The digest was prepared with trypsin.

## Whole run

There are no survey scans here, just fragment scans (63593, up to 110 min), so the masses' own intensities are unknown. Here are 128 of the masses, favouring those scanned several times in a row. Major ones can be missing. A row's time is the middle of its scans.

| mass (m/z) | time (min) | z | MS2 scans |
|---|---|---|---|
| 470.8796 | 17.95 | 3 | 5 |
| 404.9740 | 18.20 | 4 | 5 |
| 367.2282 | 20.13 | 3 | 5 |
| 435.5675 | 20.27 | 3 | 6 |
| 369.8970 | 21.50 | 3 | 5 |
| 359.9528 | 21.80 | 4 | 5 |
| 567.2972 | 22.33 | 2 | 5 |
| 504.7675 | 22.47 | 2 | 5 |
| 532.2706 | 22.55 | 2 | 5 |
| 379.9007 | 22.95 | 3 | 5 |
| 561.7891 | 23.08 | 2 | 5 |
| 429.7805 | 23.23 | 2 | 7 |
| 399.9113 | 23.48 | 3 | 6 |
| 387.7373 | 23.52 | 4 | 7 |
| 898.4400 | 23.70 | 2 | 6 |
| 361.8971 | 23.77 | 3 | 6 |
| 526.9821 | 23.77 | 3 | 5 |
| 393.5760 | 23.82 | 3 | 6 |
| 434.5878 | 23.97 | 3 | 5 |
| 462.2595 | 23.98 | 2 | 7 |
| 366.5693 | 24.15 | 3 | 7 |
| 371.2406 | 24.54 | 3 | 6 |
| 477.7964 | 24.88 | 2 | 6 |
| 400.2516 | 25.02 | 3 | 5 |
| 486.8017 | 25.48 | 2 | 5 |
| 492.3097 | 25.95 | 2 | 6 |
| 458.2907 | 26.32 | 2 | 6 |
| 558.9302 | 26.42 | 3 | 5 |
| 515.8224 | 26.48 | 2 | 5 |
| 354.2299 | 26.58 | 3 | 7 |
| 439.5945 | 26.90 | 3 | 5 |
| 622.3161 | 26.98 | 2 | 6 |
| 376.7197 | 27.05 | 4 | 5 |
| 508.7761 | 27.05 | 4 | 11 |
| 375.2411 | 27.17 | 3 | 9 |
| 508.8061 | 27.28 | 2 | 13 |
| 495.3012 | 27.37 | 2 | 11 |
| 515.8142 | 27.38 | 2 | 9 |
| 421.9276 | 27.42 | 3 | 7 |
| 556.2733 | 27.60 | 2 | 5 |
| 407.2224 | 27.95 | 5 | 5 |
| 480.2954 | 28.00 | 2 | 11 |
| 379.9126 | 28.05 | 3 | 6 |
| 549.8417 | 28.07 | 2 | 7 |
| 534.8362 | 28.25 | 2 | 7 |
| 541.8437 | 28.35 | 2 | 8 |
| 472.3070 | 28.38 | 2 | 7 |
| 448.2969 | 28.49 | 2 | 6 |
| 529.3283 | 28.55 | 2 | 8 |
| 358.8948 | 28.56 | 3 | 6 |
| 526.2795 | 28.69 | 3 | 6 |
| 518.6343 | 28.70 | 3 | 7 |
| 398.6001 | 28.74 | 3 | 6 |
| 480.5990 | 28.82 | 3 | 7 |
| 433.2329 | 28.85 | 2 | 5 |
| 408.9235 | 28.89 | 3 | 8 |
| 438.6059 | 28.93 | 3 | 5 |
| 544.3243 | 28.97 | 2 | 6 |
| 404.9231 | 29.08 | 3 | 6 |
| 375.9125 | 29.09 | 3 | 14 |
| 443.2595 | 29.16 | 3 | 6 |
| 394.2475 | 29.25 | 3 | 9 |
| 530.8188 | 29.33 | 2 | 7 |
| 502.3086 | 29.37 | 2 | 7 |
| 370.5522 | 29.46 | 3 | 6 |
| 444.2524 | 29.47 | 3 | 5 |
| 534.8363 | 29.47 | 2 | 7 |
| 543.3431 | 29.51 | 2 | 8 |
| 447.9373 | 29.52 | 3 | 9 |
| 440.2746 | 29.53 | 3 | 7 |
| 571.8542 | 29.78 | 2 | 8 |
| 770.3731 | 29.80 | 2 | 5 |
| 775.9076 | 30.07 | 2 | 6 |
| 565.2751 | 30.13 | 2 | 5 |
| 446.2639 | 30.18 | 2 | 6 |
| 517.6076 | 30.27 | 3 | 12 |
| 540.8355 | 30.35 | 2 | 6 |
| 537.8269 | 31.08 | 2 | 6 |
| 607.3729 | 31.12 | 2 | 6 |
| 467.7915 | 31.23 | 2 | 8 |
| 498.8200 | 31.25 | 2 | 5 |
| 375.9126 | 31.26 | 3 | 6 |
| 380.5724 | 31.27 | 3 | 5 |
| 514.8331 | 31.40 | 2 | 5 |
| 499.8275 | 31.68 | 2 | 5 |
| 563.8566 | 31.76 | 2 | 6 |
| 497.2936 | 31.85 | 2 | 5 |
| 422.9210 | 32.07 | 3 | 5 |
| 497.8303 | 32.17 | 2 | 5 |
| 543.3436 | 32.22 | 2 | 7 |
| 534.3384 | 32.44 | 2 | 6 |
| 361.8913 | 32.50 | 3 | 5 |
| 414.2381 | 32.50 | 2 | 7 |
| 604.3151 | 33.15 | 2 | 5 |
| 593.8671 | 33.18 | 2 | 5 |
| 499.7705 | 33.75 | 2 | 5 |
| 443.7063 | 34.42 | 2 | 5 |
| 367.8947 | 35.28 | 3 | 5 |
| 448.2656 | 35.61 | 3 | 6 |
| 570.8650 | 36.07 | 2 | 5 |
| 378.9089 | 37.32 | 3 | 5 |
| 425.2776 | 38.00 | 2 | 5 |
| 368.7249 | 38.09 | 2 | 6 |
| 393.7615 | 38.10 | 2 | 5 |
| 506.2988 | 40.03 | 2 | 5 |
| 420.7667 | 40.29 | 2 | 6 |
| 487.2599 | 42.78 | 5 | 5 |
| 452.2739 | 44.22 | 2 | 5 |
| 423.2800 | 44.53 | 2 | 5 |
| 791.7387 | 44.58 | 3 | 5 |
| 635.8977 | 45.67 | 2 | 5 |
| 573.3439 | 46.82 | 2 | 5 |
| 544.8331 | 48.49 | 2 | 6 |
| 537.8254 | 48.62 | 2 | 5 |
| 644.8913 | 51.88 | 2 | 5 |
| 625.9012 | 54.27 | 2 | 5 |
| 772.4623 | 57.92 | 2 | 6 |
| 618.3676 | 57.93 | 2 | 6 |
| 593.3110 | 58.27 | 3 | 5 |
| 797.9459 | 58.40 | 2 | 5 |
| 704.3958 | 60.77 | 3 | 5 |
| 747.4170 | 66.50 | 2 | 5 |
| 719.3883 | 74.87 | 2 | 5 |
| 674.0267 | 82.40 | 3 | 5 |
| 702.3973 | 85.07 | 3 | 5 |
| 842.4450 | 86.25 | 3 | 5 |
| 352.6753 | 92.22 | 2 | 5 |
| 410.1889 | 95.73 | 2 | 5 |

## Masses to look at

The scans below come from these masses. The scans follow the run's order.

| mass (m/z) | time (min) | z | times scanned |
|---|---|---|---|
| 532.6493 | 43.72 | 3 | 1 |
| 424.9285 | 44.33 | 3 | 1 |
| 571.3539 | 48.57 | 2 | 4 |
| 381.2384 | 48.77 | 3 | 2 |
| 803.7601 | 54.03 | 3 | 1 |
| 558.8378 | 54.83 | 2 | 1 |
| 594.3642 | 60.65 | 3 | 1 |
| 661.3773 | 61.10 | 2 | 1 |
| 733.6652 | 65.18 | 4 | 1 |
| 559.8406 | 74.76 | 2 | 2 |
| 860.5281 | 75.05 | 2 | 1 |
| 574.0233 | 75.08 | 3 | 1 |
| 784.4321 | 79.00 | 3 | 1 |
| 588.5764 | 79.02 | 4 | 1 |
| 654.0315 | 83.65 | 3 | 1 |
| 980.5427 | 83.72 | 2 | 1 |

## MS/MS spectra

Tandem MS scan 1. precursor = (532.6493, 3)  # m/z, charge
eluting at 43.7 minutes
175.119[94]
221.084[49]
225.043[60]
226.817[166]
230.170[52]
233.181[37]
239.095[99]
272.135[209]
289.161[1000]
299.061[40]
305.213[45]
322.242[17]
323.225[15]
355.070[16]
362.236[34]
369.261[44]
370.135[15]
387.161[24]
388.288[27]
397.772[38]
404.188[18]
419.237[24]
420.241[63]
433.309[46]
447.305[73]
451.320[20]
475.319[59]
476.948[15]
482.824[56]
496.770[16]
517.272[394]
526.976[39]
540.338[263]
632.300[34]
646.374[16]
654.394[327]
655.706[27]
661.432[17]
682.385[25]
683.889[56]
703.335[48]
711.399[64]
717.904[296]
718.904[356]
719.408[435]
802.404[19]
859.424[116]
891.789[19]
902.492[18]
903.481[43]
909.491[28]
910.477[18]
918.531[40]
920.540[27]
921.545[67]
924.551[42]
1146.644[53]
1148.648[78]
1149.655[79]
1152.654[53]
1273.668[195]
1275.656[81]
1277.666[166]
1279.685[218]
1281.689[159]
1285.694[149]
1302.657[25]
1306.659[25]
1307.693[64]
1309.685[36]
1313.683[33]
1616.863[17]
Peak labels:
mz,ion
175.119,y1
289.161,y2
404.188,y3
517.272,y4
632.300,y5
703.335,y6
802.404,y7
859.424,y8
369.261,b1(2+)
397.772,b2(2+)
447.305,b3(2+)
482.824,b4(2+)
540.338,b5(2+)
654.394,b7(2+)
272.135,y2-NH3
387.161,y3-NH3
526.976,parent-NH3(3+)
305.213,tag ion
Candidate peptides:
1. (tmtpro)-K(tmtpro)GVADLDNR - 99%

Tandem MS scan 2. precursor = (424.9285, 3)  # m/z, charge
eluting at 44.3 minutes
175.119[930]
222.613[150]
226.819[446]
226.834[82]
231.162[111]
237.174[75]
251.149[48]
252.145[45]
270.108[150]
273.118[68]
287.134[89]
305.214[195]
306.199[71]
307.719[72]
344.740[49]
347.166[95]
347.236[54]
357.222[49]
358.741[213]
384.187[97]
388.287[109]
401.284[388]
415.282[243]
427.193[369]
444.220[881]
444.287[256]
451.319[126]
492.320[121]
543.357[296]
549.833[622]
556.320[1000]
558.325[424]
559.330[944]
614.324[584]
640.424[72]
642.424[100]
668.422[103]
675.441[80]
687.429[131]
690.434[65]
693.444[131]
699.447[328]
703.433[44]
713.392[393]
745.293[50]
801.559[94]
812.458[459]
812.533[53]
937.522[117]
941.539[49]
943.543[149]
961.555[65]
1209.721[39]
Peak labels:
mz,ion
175.119,y1
347.166,y3
444.220,y4
222.613,y4(2+)
614.324,y6
713.392,y7
812.458,y8
231.162,b1(2+)
358.741,b4(2+)
415.282,b5(2+)
492.320,b7(2+)
549.833,b8(2+)
273.118,y2-NH3
427.193,y4-NH3
543.357,b2-NH3
642.424,b3-NH3
699.447,b4-NH3
812.533,b5-NH3
270.108,int(PGD)
305.214,tag ion
Candidate peptides:
1. (tmtpro)-RVVGLPGDR - 99%

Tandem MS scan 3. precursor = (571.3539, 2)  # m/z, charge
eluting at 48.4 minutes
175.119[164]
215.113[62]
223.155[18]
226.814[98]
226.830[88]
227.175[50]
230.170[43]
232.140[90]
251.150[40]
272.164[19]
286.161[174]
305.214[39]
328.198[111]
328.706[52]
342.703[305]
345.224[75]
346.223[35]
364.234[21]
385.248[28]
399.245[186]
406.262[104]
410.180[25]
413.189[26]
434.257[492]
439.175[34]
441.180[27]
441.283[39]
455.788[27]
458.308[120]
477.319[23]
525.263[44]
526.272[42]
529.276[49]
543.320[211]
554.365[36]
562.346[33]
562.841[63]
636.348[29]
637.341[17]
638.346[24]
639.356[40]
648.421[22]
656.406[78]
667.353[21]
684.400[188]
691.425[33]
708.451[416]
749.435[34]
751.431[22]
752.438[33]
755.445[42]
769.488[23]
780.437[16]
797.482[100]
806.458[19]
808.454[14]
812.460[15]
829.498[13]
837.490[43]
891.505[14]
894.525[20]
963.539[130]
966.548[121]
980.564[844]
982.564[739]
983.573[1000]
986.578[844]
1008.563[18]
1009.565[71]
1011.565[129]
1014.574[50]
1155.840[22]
Peak labels:
mz,ion
175.119,y1
232.140,y2
345.224,y3
458.308,y4
708.451,y6
434.257,b1
684.400,b3
797.482,b4
399.245,b4(2+)
455.788,b5(2+)
215.113,y2-NH3
328.198,y3-NH3
441.283,y4-NH3
554.365,y5-NH3
691.425,y6-NH3
406.262,a1
543.320,a2
656.406,a3
769.488,a4
562.346,parent-H2O(2+)
562.841,parent-NH3(2+)
364.234,int(HIL)
477.319,int(HILL)
305.214,tag ion
Candidate peptides:
1. (tmtpro)-EHILLGR - 95%

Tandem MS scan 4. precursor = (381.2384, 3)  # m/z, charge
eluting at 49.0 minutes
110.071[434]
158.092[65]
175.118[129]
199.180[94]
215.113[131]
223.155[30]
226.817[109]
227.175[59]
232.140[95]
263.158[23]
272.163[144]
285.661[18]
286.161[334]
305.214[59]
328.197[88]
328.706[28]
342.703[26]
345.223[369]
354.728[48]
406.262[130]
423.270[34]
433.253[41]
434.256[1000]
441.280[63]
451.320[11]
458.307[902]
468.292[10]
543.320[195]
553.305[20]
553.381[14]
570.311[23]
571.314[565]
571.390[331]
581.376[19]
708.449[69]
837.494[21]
Same neutral mass as scan 3, in a different charge state. The peaks in common include scan 3's b1, y1, y2, y3, y4 and y6.
Peak labels:
mz,ion
175.118,y1
232.140,y2
345.223,y3
458.307,y4
571.390,y5
708.449,y6
354.728,y6(2+)
434.256,b1
571.314,b2
286.161,b2(2+)
342.703,b3(2+)
158.092,y1-NH3
215.113,y2-NH3
328.197,y3-NH3
441.280,y4-NH3
553.305,b2-H2O
406.262,a1
543.320,a2
199.180,int(IL-CO)
227.175,int(IL)
110.071,H immonium
305.214,tag ion
Candidate peptides:
1. (tmtpro)-EHILLGR - 99%

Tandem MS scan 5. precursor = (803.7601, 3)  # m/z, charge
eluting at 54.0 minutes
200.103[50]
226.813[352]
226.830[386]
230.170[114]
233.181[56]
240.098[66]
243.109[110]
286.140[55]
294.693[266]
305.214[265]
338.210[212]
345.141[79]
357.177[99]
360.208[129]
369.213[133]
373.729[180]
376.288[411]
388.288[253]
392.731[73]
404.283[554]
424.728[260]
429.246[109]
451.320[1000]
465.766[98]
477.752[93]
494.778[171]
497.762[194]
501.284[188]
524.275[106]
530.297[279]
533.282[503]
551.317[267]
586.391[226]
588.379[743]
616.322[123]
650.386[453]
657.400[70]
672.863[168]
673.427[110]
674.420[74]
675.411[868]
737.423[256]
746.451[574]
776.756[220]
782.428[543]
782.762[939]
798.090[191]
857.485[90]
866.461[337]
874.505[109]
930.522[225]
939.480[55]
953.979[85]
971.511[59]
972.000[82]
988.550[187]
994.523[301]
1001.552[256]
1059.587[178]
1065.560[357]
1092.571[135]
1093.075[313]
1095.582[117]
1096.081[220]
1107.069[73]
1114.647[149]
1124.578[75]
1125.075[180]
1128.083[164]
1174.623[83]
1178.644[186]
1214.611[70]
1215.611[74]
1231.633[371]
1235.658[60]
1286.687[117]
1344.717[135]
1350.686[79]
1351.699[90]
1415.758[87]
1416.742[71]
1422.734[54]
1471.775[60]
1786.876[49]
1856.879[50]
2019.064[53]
Peak labels:
mz,ion
451.320,y1
588.379,y2
294.693,y2(2+)
675.411,y3
338.210,y3(2+)
746.451,y4
373.729,y4(2+)
874.505,y5
988.550,y6
494.778,y6(2+)
1059.587,y7
530.297,y7(2+)
1174.623,y8
1231.633,y9
616.322,y9(2+)
1344.717,y10
672.863,y10(2+)
1415.758,y11
404.283,b1
551.317,b2
650.386,b3
737.423,b4
866.461,b5
994.523,b6
1065.560,b7
1178.644,b8
1235.658,b9
1350.686,b10
657.400,y3-H2O
857.485,y5-NH3
429.246,y5-NH3(2+)
1214.611,y9-NH3
586.391,b3-CH4SO
930.522,b6-CH4SO
1001.552,b7-CH4SO
1114.647,b8-CH4SO
1286.687,b10-CH4SO
1471.775,b12-CH4SO
376.288,a1
782.428,parent-CH4SO(3+)
798.090,parent-NH3(3+)
200.103,int(QA)
243.109,int(NQ)
286.140,int(LGD)
345.141,int(SEQ)
357.177,int(ALGD)
305.214,tag ion
782.762,parent-CH4SO(3+)+i
1215.611,y9-NH3+i
1351.699,b10+i
Candidate peptides:
1. (tmtpro)-VM(ox)VSEQALGDANQASHK(tmtpro) - 99%

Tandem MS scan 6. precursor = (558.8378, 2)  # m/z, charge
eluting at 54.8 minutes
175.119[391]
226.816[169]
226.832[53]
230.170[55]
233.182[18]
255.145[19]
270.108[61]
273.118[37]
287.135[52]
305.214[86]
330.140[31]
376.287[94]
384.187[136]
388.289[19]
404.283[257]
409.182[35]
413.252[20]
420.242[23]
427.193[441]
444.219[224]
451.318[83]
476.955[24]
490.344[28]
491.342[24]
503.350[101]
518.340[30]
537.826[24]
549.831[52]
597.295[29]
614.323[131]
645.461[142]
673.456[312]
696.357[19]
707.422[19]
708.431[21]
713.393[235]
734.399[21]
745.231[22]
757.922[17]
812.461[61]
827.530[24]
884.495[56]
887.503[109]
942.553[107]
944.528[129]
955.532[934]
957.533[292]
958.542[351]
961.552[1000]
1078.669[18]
Compared with scan 2, this peptide measures about 156.10 Da lighter. The peaks in common include that scan's y1, y4, y6 and y7.
Peak labels:
mz,ion
175.119,y1
444.219,y4
614.323,y6
713.393,y7
404.283,b1
503.350,b2
673.456,b4
827.530,b6
942.553,b7
273.118,y2-NH3
330.140,y3-NH3
427.193,y4-NH3
597.295,y6-NH3
376.287,a1
645.461,a4
549.831,parent-H2O(2+)
270.108,int(PGD)
305.214,tag ion
Candidate peptides:
1. (tmtpro)-VVGLPGDR - 99%

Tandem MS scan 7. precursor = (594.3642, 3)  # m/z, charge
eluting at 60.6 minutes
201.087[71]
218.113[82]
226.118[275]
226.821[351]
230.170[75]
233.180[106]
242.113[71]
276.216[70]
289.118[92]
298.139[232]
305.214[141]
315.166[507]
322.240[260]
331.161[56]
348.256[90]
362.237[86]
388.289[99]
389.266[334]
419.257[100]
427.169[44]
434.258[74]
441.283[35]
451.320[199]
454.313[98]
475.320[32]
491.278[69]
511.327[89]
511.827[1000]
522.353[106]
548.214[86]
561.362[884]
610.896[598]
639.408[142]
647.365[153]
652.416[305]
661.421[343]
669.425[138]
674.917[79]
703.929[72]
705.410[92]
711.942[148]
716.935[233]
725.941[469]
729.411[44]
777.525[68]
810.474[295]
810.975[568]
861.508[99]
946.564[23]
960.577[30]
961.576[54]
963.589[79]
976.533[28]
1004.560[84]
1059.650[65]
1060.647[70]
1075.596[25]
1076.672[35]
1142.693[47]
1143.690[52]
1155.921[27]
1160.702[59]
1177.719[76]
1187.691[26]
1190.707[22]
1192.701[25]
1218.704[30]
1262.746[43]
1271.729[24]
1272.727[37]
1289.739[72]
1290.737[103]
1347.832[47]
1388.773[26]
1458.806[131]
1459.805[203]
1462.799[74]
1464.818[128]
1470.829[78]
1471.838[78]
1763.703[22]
Peak labels:
mz,ion
777.525,y4
389.266,y4(2+)
963.589,y6
1076.672,y7
1177.719,y8
1347.832,y10
434.258,b1
491.278,b2
705.410,b4
1004.560,b7
1075.596,b8
946.564,y6-NH3
1059.650,y7-NH3
1160.702,y8-NH3
305.214,tag ion
1060.647,y7-NH3+i
Candidate peptides:
1. (tmtpro)-EGITIADAVK(tmtpro)R - 85%

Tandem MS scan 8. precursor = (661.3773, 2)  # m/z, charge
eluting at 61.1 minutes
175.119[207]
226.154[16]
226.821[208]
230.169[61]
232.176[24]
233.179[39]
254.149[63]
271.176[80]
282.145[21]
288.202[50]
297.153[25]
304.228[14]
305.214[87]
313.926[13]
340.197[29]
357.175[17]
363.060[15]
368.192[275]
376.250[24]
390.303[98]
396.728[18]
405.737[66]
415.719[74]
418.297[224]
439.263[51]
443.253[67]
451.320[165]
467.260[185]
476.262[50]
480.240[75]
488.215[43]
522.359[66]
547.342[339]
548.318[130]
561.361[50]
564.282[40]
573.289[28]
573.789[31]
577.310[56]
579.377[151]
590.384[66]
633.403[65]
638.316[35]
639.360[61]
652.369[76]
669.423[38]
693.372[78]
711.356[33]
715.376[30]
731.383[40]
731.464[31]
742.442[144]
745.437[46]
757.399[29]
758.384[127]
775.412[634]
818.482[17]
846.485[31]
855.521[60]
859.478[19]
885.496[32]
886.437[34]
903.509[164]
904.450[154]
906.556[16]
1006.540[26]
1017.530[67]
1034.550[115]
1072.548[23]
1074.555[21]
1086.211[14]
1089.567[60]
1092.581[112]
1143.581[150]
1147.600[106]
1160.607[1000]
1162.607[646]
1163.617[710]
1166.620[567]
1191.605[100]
Peak labels:
mz,ion
175.119,y1
288.202,y2
476.262,y4
577.310,y5
775.412,y7
904.450,y8
418.297,b1
547.342,b2
745.437,b4
846.485,b5
903.509,b6
1034.550,b7
271.176,y2-NH3
757.399,y7-H2O
758.384,y7-NH3
886.437,y8-H2O
885.496,b6-H2O
390.303,a1
652.369,parent-H2O(2+)
357.175,int(PTTG)
488.215,int(PTTGM)
305.214,tag ion
Candidate peptides:
1. (tmtpro)-LEPTTGMLR - 99%

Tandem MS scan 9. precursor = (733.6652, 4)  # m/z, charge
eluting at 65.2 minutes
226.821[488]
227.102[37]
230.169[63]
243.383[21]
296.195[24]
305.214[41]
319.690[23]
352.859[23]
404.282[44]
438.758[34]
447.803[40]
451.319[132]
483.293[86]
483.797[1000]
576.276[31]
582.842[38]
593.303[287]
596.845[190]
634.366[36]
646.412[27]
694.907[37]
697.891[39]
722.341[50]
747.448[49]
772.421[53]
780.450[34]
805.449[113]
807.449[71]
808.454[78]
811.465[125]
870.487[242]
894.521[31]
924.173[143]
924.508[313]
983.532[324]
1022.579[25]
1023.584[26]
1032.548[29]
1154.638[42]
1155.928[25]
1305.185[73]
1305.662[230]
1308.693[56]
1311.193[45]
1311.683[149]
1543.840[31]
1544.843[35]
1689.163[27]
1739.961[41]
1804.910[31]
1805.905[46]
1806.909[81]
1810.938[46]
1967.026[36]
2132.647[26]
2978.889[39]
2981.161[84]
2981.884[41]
Peak labels:
mz,ion
593.303,y5
722.341,y6
1154.638,y7
634.366,y8(2+)
1543.840,y10
772.421,y10(2+)
1739.961,y12
870.487,y12(2+)
983.532,y14(2+)
483.797,b3(2+)
596.845,b5(2+)
694.907,b7(2+)
780.450,b12(3+)
576.276,y5-NH3
1032.548,y15-NH3(2+)
227.102,int(PE)
305.214,tag ion
1544.843,y10+i
Candidate peptides:
1. (tmtpro)-K(tmtpro)NDPEPVFEIK(tmtpro)EPGTYR - 90%

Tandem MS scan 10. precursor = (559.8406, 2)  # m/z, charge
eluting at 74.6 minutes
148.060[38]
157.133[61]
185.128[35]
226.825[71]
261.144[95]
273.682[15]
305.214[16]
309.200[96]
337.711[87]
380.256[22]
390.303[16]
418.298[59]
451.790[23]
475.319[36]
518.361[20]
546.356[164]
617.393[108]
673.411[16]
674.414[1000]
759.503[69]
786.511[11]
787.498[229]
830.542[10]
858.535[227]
Peak labels:
mz,ion
148.060,y1
261.144,y2
418.298,b1
475.319,b2
546.356,b3
617.393,b4
674.414,b5
787.498,b6
858.535,b7
390.303,a1
518.361,a3
759.503,a6
830.542,a7
157.133,int(IA-CO)
185.128,int(IA)
305.214,tag ion
Candidate peptides:
1. (tmtpro)-LGAAGIAIE - 99%

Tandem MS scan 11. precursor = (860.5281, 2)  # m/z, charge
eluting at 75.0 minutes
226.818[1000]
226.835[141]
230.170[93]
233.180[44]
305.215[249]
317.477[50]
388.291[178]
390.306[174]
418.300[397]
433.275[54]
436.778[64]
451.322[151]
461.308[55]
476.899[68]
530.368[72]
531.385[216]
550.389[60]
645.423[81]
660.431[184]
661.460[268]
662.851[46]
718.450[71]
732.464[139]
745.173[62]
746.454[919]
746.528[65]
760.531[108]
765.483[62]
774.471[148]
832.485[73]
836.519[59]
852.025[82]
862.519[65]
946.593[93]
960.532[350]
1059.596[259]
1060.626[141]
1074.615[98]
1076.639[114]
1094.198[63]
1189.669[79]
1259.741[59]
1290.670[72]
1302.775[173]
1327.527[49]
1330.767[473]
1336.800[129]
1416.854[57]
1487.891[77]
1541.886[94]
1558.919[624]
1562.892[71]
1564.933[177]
Peak labels:
mz,ion
661.460,y3
760.531,y4
946.593,y6
1060.626,y7
1189.669,y8
1302.775,y9
418.300,b1
531.385,b2
660.431,b3
774.471,b4
960.532,b6
1059.596,b7
746.454,b8(2+)
436.778,y5-NH3(2+)
390.306,a1
852.025,parent-NH3(2+)
530.368,int(K(tmtpro)P)
718.450,int(GEVK(tmtpro))
305.215,tag ion
Candidate peptides:
1. (tmtpro)-ILENGEVK(tmtpro)PL - 99%

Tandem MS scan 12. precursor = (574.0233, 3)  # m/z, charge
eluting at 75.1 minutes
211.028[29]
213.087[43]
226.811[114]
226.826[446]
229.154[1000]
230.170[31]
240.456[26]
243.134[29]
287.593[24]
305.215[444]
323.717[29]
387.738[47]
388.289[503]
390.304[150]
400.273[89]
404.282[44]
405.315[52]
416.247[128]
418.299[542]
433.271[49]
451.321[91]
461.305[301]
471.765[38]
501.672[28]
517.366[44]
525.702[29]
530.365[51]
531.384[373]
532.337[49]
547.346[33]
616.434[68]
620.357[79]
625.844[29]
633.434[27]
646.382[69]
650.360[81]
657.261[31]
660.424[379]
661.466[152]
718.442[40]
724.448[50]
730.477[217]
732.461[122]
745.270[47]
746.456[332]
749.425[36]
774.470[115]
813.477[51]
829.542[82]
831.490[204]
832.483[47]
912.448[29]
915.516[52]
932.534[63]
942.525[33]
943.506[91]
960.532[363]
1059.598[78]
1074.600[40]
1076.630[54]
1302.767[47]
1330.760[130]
The same neutral mass as scan 11, in a different charge state and at about the same time. Recurring here: that scan's b1, b2, b3, b4, b6, b7, b8(2+) and y9.
Peak labels:
mz,ion
229.154,y2
1302.767,y9
418.299,b1
531.384,b2
660.424,b3
774.470,b4
831.490,b5
960.532,b6
1059.598,b7
746.456,b8(2+)
813.477,b5-H2O
942.525,b6-H2O
943.506,b6-NH3
390.304,a1
932.534,a6
243.134,int(LE)
530.365,int(K(tmtpro)P)
718.442,int(GEVK(tmtpro))
305.215,tag ion
Candidate peptides:
1. (tmtpro)-ILENGEVK(tmtpro)PL - 99%

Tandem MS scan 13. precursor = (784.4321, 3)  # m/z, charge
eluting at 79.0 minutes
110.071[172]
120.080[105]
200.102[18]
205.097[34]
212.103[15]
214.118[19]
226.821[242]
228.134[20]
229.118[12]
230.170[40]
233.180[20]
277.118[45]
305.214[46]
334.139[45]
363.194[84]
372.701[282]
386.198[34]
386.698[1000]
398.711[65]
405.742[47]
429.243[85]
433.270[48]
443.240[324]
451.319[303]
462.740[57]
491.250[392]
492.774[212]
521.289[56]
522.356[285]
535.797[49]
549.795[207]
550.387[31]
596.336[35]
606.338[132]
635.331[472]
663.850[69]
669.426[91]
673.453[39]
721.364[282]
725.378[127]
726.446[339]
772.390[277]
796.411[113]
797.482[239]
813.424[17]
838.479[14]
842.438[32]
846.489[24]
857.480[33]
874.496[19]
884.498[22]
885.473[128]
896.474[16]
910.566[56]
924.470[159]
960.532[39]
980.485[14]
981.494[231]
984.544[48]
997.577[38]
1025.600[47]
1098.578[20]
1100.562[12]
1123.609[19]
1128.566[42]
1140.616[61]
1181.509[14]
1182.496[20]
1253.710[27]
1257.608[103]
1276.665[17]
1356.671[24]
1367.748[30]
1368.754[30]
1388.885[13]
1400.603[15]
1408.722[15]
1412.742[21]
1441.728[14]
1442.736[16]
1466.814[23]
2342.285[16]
Peak labels:
mz,ion
451.319,y1
522.356,y2
669.426,y3
726.446,y4
797.482,y5
910.566,y6
1025.600,y7
1140.616,y8
1253.710,y9
1367.748,y10
1466.814,y11
521.289,b2
635.331,b3
772.390,b4
386.698,b4(2+)
885.473,b5
443.240,b5(2+)
984.544,b6
492.774,b6(2+)
1098.578,b7
549.795,b7(2+)
606.338,b8(2+)
663.850,b9(2+)
1441.728,b10
721.364,b10(2+)
813.424,b12(2+)
857.480,a5
205.097,int(GF)
214.118,int(VN)
228.134,int(NI)
229.118,int(ID)
110.071,H immonium
120.080,F immonium
305.214,tag ion
1368.754,y10+i
1442.736,b10+i
Candidate peptides:
1. (tmtpro)-SENHIVNIDDLAGFAK(tmtpro) - 99%

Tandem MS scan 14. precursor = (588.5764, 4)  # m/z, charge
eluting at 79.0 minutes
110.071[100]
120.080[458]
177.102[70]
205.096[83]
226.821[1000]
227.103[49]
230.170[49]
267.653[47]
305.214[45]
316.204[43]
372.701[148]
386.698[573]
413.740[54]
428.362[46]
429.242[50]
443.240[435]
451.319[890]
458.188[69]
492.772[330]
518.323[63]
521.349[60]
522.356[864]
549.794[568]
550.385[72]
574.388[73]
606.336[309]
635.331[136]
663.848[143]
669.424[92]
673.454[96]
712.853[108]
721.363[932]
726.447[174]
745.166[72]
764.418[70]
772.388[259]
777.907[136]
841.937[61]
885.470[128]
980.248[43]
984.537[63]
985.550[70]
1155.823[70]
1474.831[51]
Same neutral mass as scan 13, at another charge and at about the same time. Shared peaks include that scan's b7(2+), b8(2+), b9(2+), b10(2+), y1, y2, y3 and y4.
Peak labels:
mz,ion
451.319,y1
522.356,y2
669.424,y3
726.447,y4
635.331,b3
772.388,b4
386.698,b4(2+)
885.470,b5
443.240,b5(2+)
984.537,b6
492.772,b6(2+)
549.794,b7(2+)
606.336,b8(2+)
663.848,b9(2+)
721.363,b10(2+)
777.907,b11(2+)
841.937,b13(2+)
712.853,b10-NH3(2+)
177.102,int(GF-CO)
205.096,int(GF)
458.188,int(NIDD)
110.071,H immonium
120.080,F immonium
305.214,tag ion
Candidate peptides:
1. (tmtpro)-SENHIVNIDDLAGFAK(tmtpro) - 99%

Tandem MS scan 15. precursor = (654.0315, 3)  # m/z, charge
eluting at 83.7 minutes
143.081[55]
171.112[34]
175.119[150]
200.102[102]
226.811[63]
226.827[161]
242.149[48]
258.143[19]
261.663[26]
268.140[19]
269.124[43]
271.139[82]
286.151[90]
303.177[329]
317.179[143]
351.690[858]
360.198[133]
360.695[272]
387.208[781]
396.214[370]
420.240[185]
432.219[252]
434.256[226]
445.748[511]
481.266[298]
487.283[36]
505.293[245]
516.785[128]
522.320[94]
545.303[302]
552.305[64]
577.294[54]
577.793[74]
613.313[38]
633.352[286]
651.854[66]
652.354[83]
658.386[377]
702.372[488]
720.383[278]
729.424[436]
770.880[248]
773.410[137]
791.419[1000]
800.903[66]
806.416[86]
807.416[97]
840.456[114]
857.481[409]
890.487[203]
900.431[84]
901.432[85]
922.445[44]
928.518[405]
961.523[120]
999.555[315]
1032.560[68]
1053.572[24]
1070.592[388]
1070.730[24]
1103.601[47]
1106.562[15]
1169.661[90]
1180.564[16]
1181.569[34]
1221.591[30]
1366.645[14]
Peak labels:
mz,ion
175.119,y1
303.177,y2
432.219,y3
545.303,y4
658.386,y5
729.424,y6
857.481,y7
928.518,y8
999.555,y9
1070.592,y10
1169.661,y11
434.256,b1
505.293,b2
633.352,b3
720.383,b4
791.419,b5
890.487,b6
961.523,b7
1032.560,b8
1103.601,b9
286.151,y2-NH3
840.456,y7-NH3
420.240,y7-H2O(2+)
1053.572,y10-NH3
487.283,b2-H2O
702.372,b4-H2O
773.410,b5-H2O
143.081,int(AA)
171.112,int(AV)
200.102,int(AQ)
242.149,int(AVA)
258.143,int(SAV)
271.139,int(AAQ)
Candidate peptides:
1. (tmtpro)-EAQSAVAAAQALLEQR - 99%

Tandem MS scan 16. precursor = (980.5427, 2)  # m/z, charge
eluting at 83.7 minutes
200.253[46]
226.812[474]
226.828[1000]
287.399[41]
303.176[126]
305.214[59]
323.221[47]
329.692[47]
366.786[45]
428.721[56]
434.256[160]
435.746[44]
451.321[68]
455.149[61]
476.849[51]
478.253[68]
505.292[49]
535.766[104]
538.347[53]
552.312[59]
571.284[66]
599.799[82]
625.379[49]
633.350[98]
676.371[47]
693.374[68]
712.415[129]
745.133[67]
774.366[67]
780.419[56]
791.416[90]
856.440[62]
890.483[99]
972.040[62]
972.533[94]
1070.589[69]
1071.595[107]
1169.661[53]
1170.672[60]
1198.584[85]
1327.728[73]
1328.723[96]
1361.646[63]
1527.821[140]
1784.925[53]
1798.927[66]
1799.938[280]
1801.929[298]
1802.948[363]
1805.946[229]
The same neutral mass as scan 15, at another charge and at about the same time. The peaks in common include that scan's b1, b2, b3, b5, b6, y2, y10 and y11.
Peak labels:
mz,ion
303.176,y2
1070.589,y10
1169.661,y11
1327.728,y13
434.256,b1
505.292,b2
633.350,b3
791.416,b5
890.483,b6
305.214,tag ion
1170.672,y11+i
1328.723,y13+i
Candidate peptides:
1. (tmtpro)-EAQSAVAAAQALLEQR - 90%

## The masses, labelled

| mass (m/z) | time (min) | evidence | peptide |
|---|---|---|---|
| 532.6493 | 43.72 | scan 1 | (tmtpro)-K(tmtpro)GVADLDNR |
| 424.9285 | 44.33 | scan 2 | (tmtpro)-RVVGLPGDR |
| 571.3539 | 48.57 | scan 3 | (tmtpro)-EHILLGR |
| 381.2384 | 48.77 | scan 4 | (tmtpro)-EHILLGR |
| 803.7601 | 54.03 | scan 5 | (tmtpro)-VM(ox)VSEQALGDANQASHK(tmtpro) |
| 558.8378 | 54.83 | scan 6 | (tmtpro)-VVGLPGDR |
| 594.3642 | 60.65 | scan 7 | (tmtpro)-EGITIADAVK(tmtpro)R |
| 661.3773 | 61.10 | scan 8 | (tmtpro)-LEPTTGMLR |
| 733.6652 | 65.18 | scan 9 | (tmtpro)-K(tmtpro)NDPEPVFEIK(tmtpro)EPGTYR |
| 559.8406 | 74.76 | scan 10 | (tmtpro)-LGAAGIAIE |
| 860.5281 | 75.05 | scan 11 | (tmtpro)-ILENGEVK(tmtpro)PL |
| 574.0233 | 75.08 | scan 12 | (tmtpro)-ILENGEVK(tmtpro)PL |
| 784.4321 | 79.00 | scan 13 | (tmtpro)-SENHIVNIDDLAGFAK(tmtpro) |
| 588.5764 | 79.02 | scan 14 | (tmtpro)-SENHIVNIDDLAGFAK(tmtpro) |
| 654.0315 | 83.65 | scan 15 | (tmtpro)-EAQSAVAAAQALLEQR |
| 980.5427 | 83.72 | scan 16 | (tmtpro)-EAQSAVAAAQALLEQR |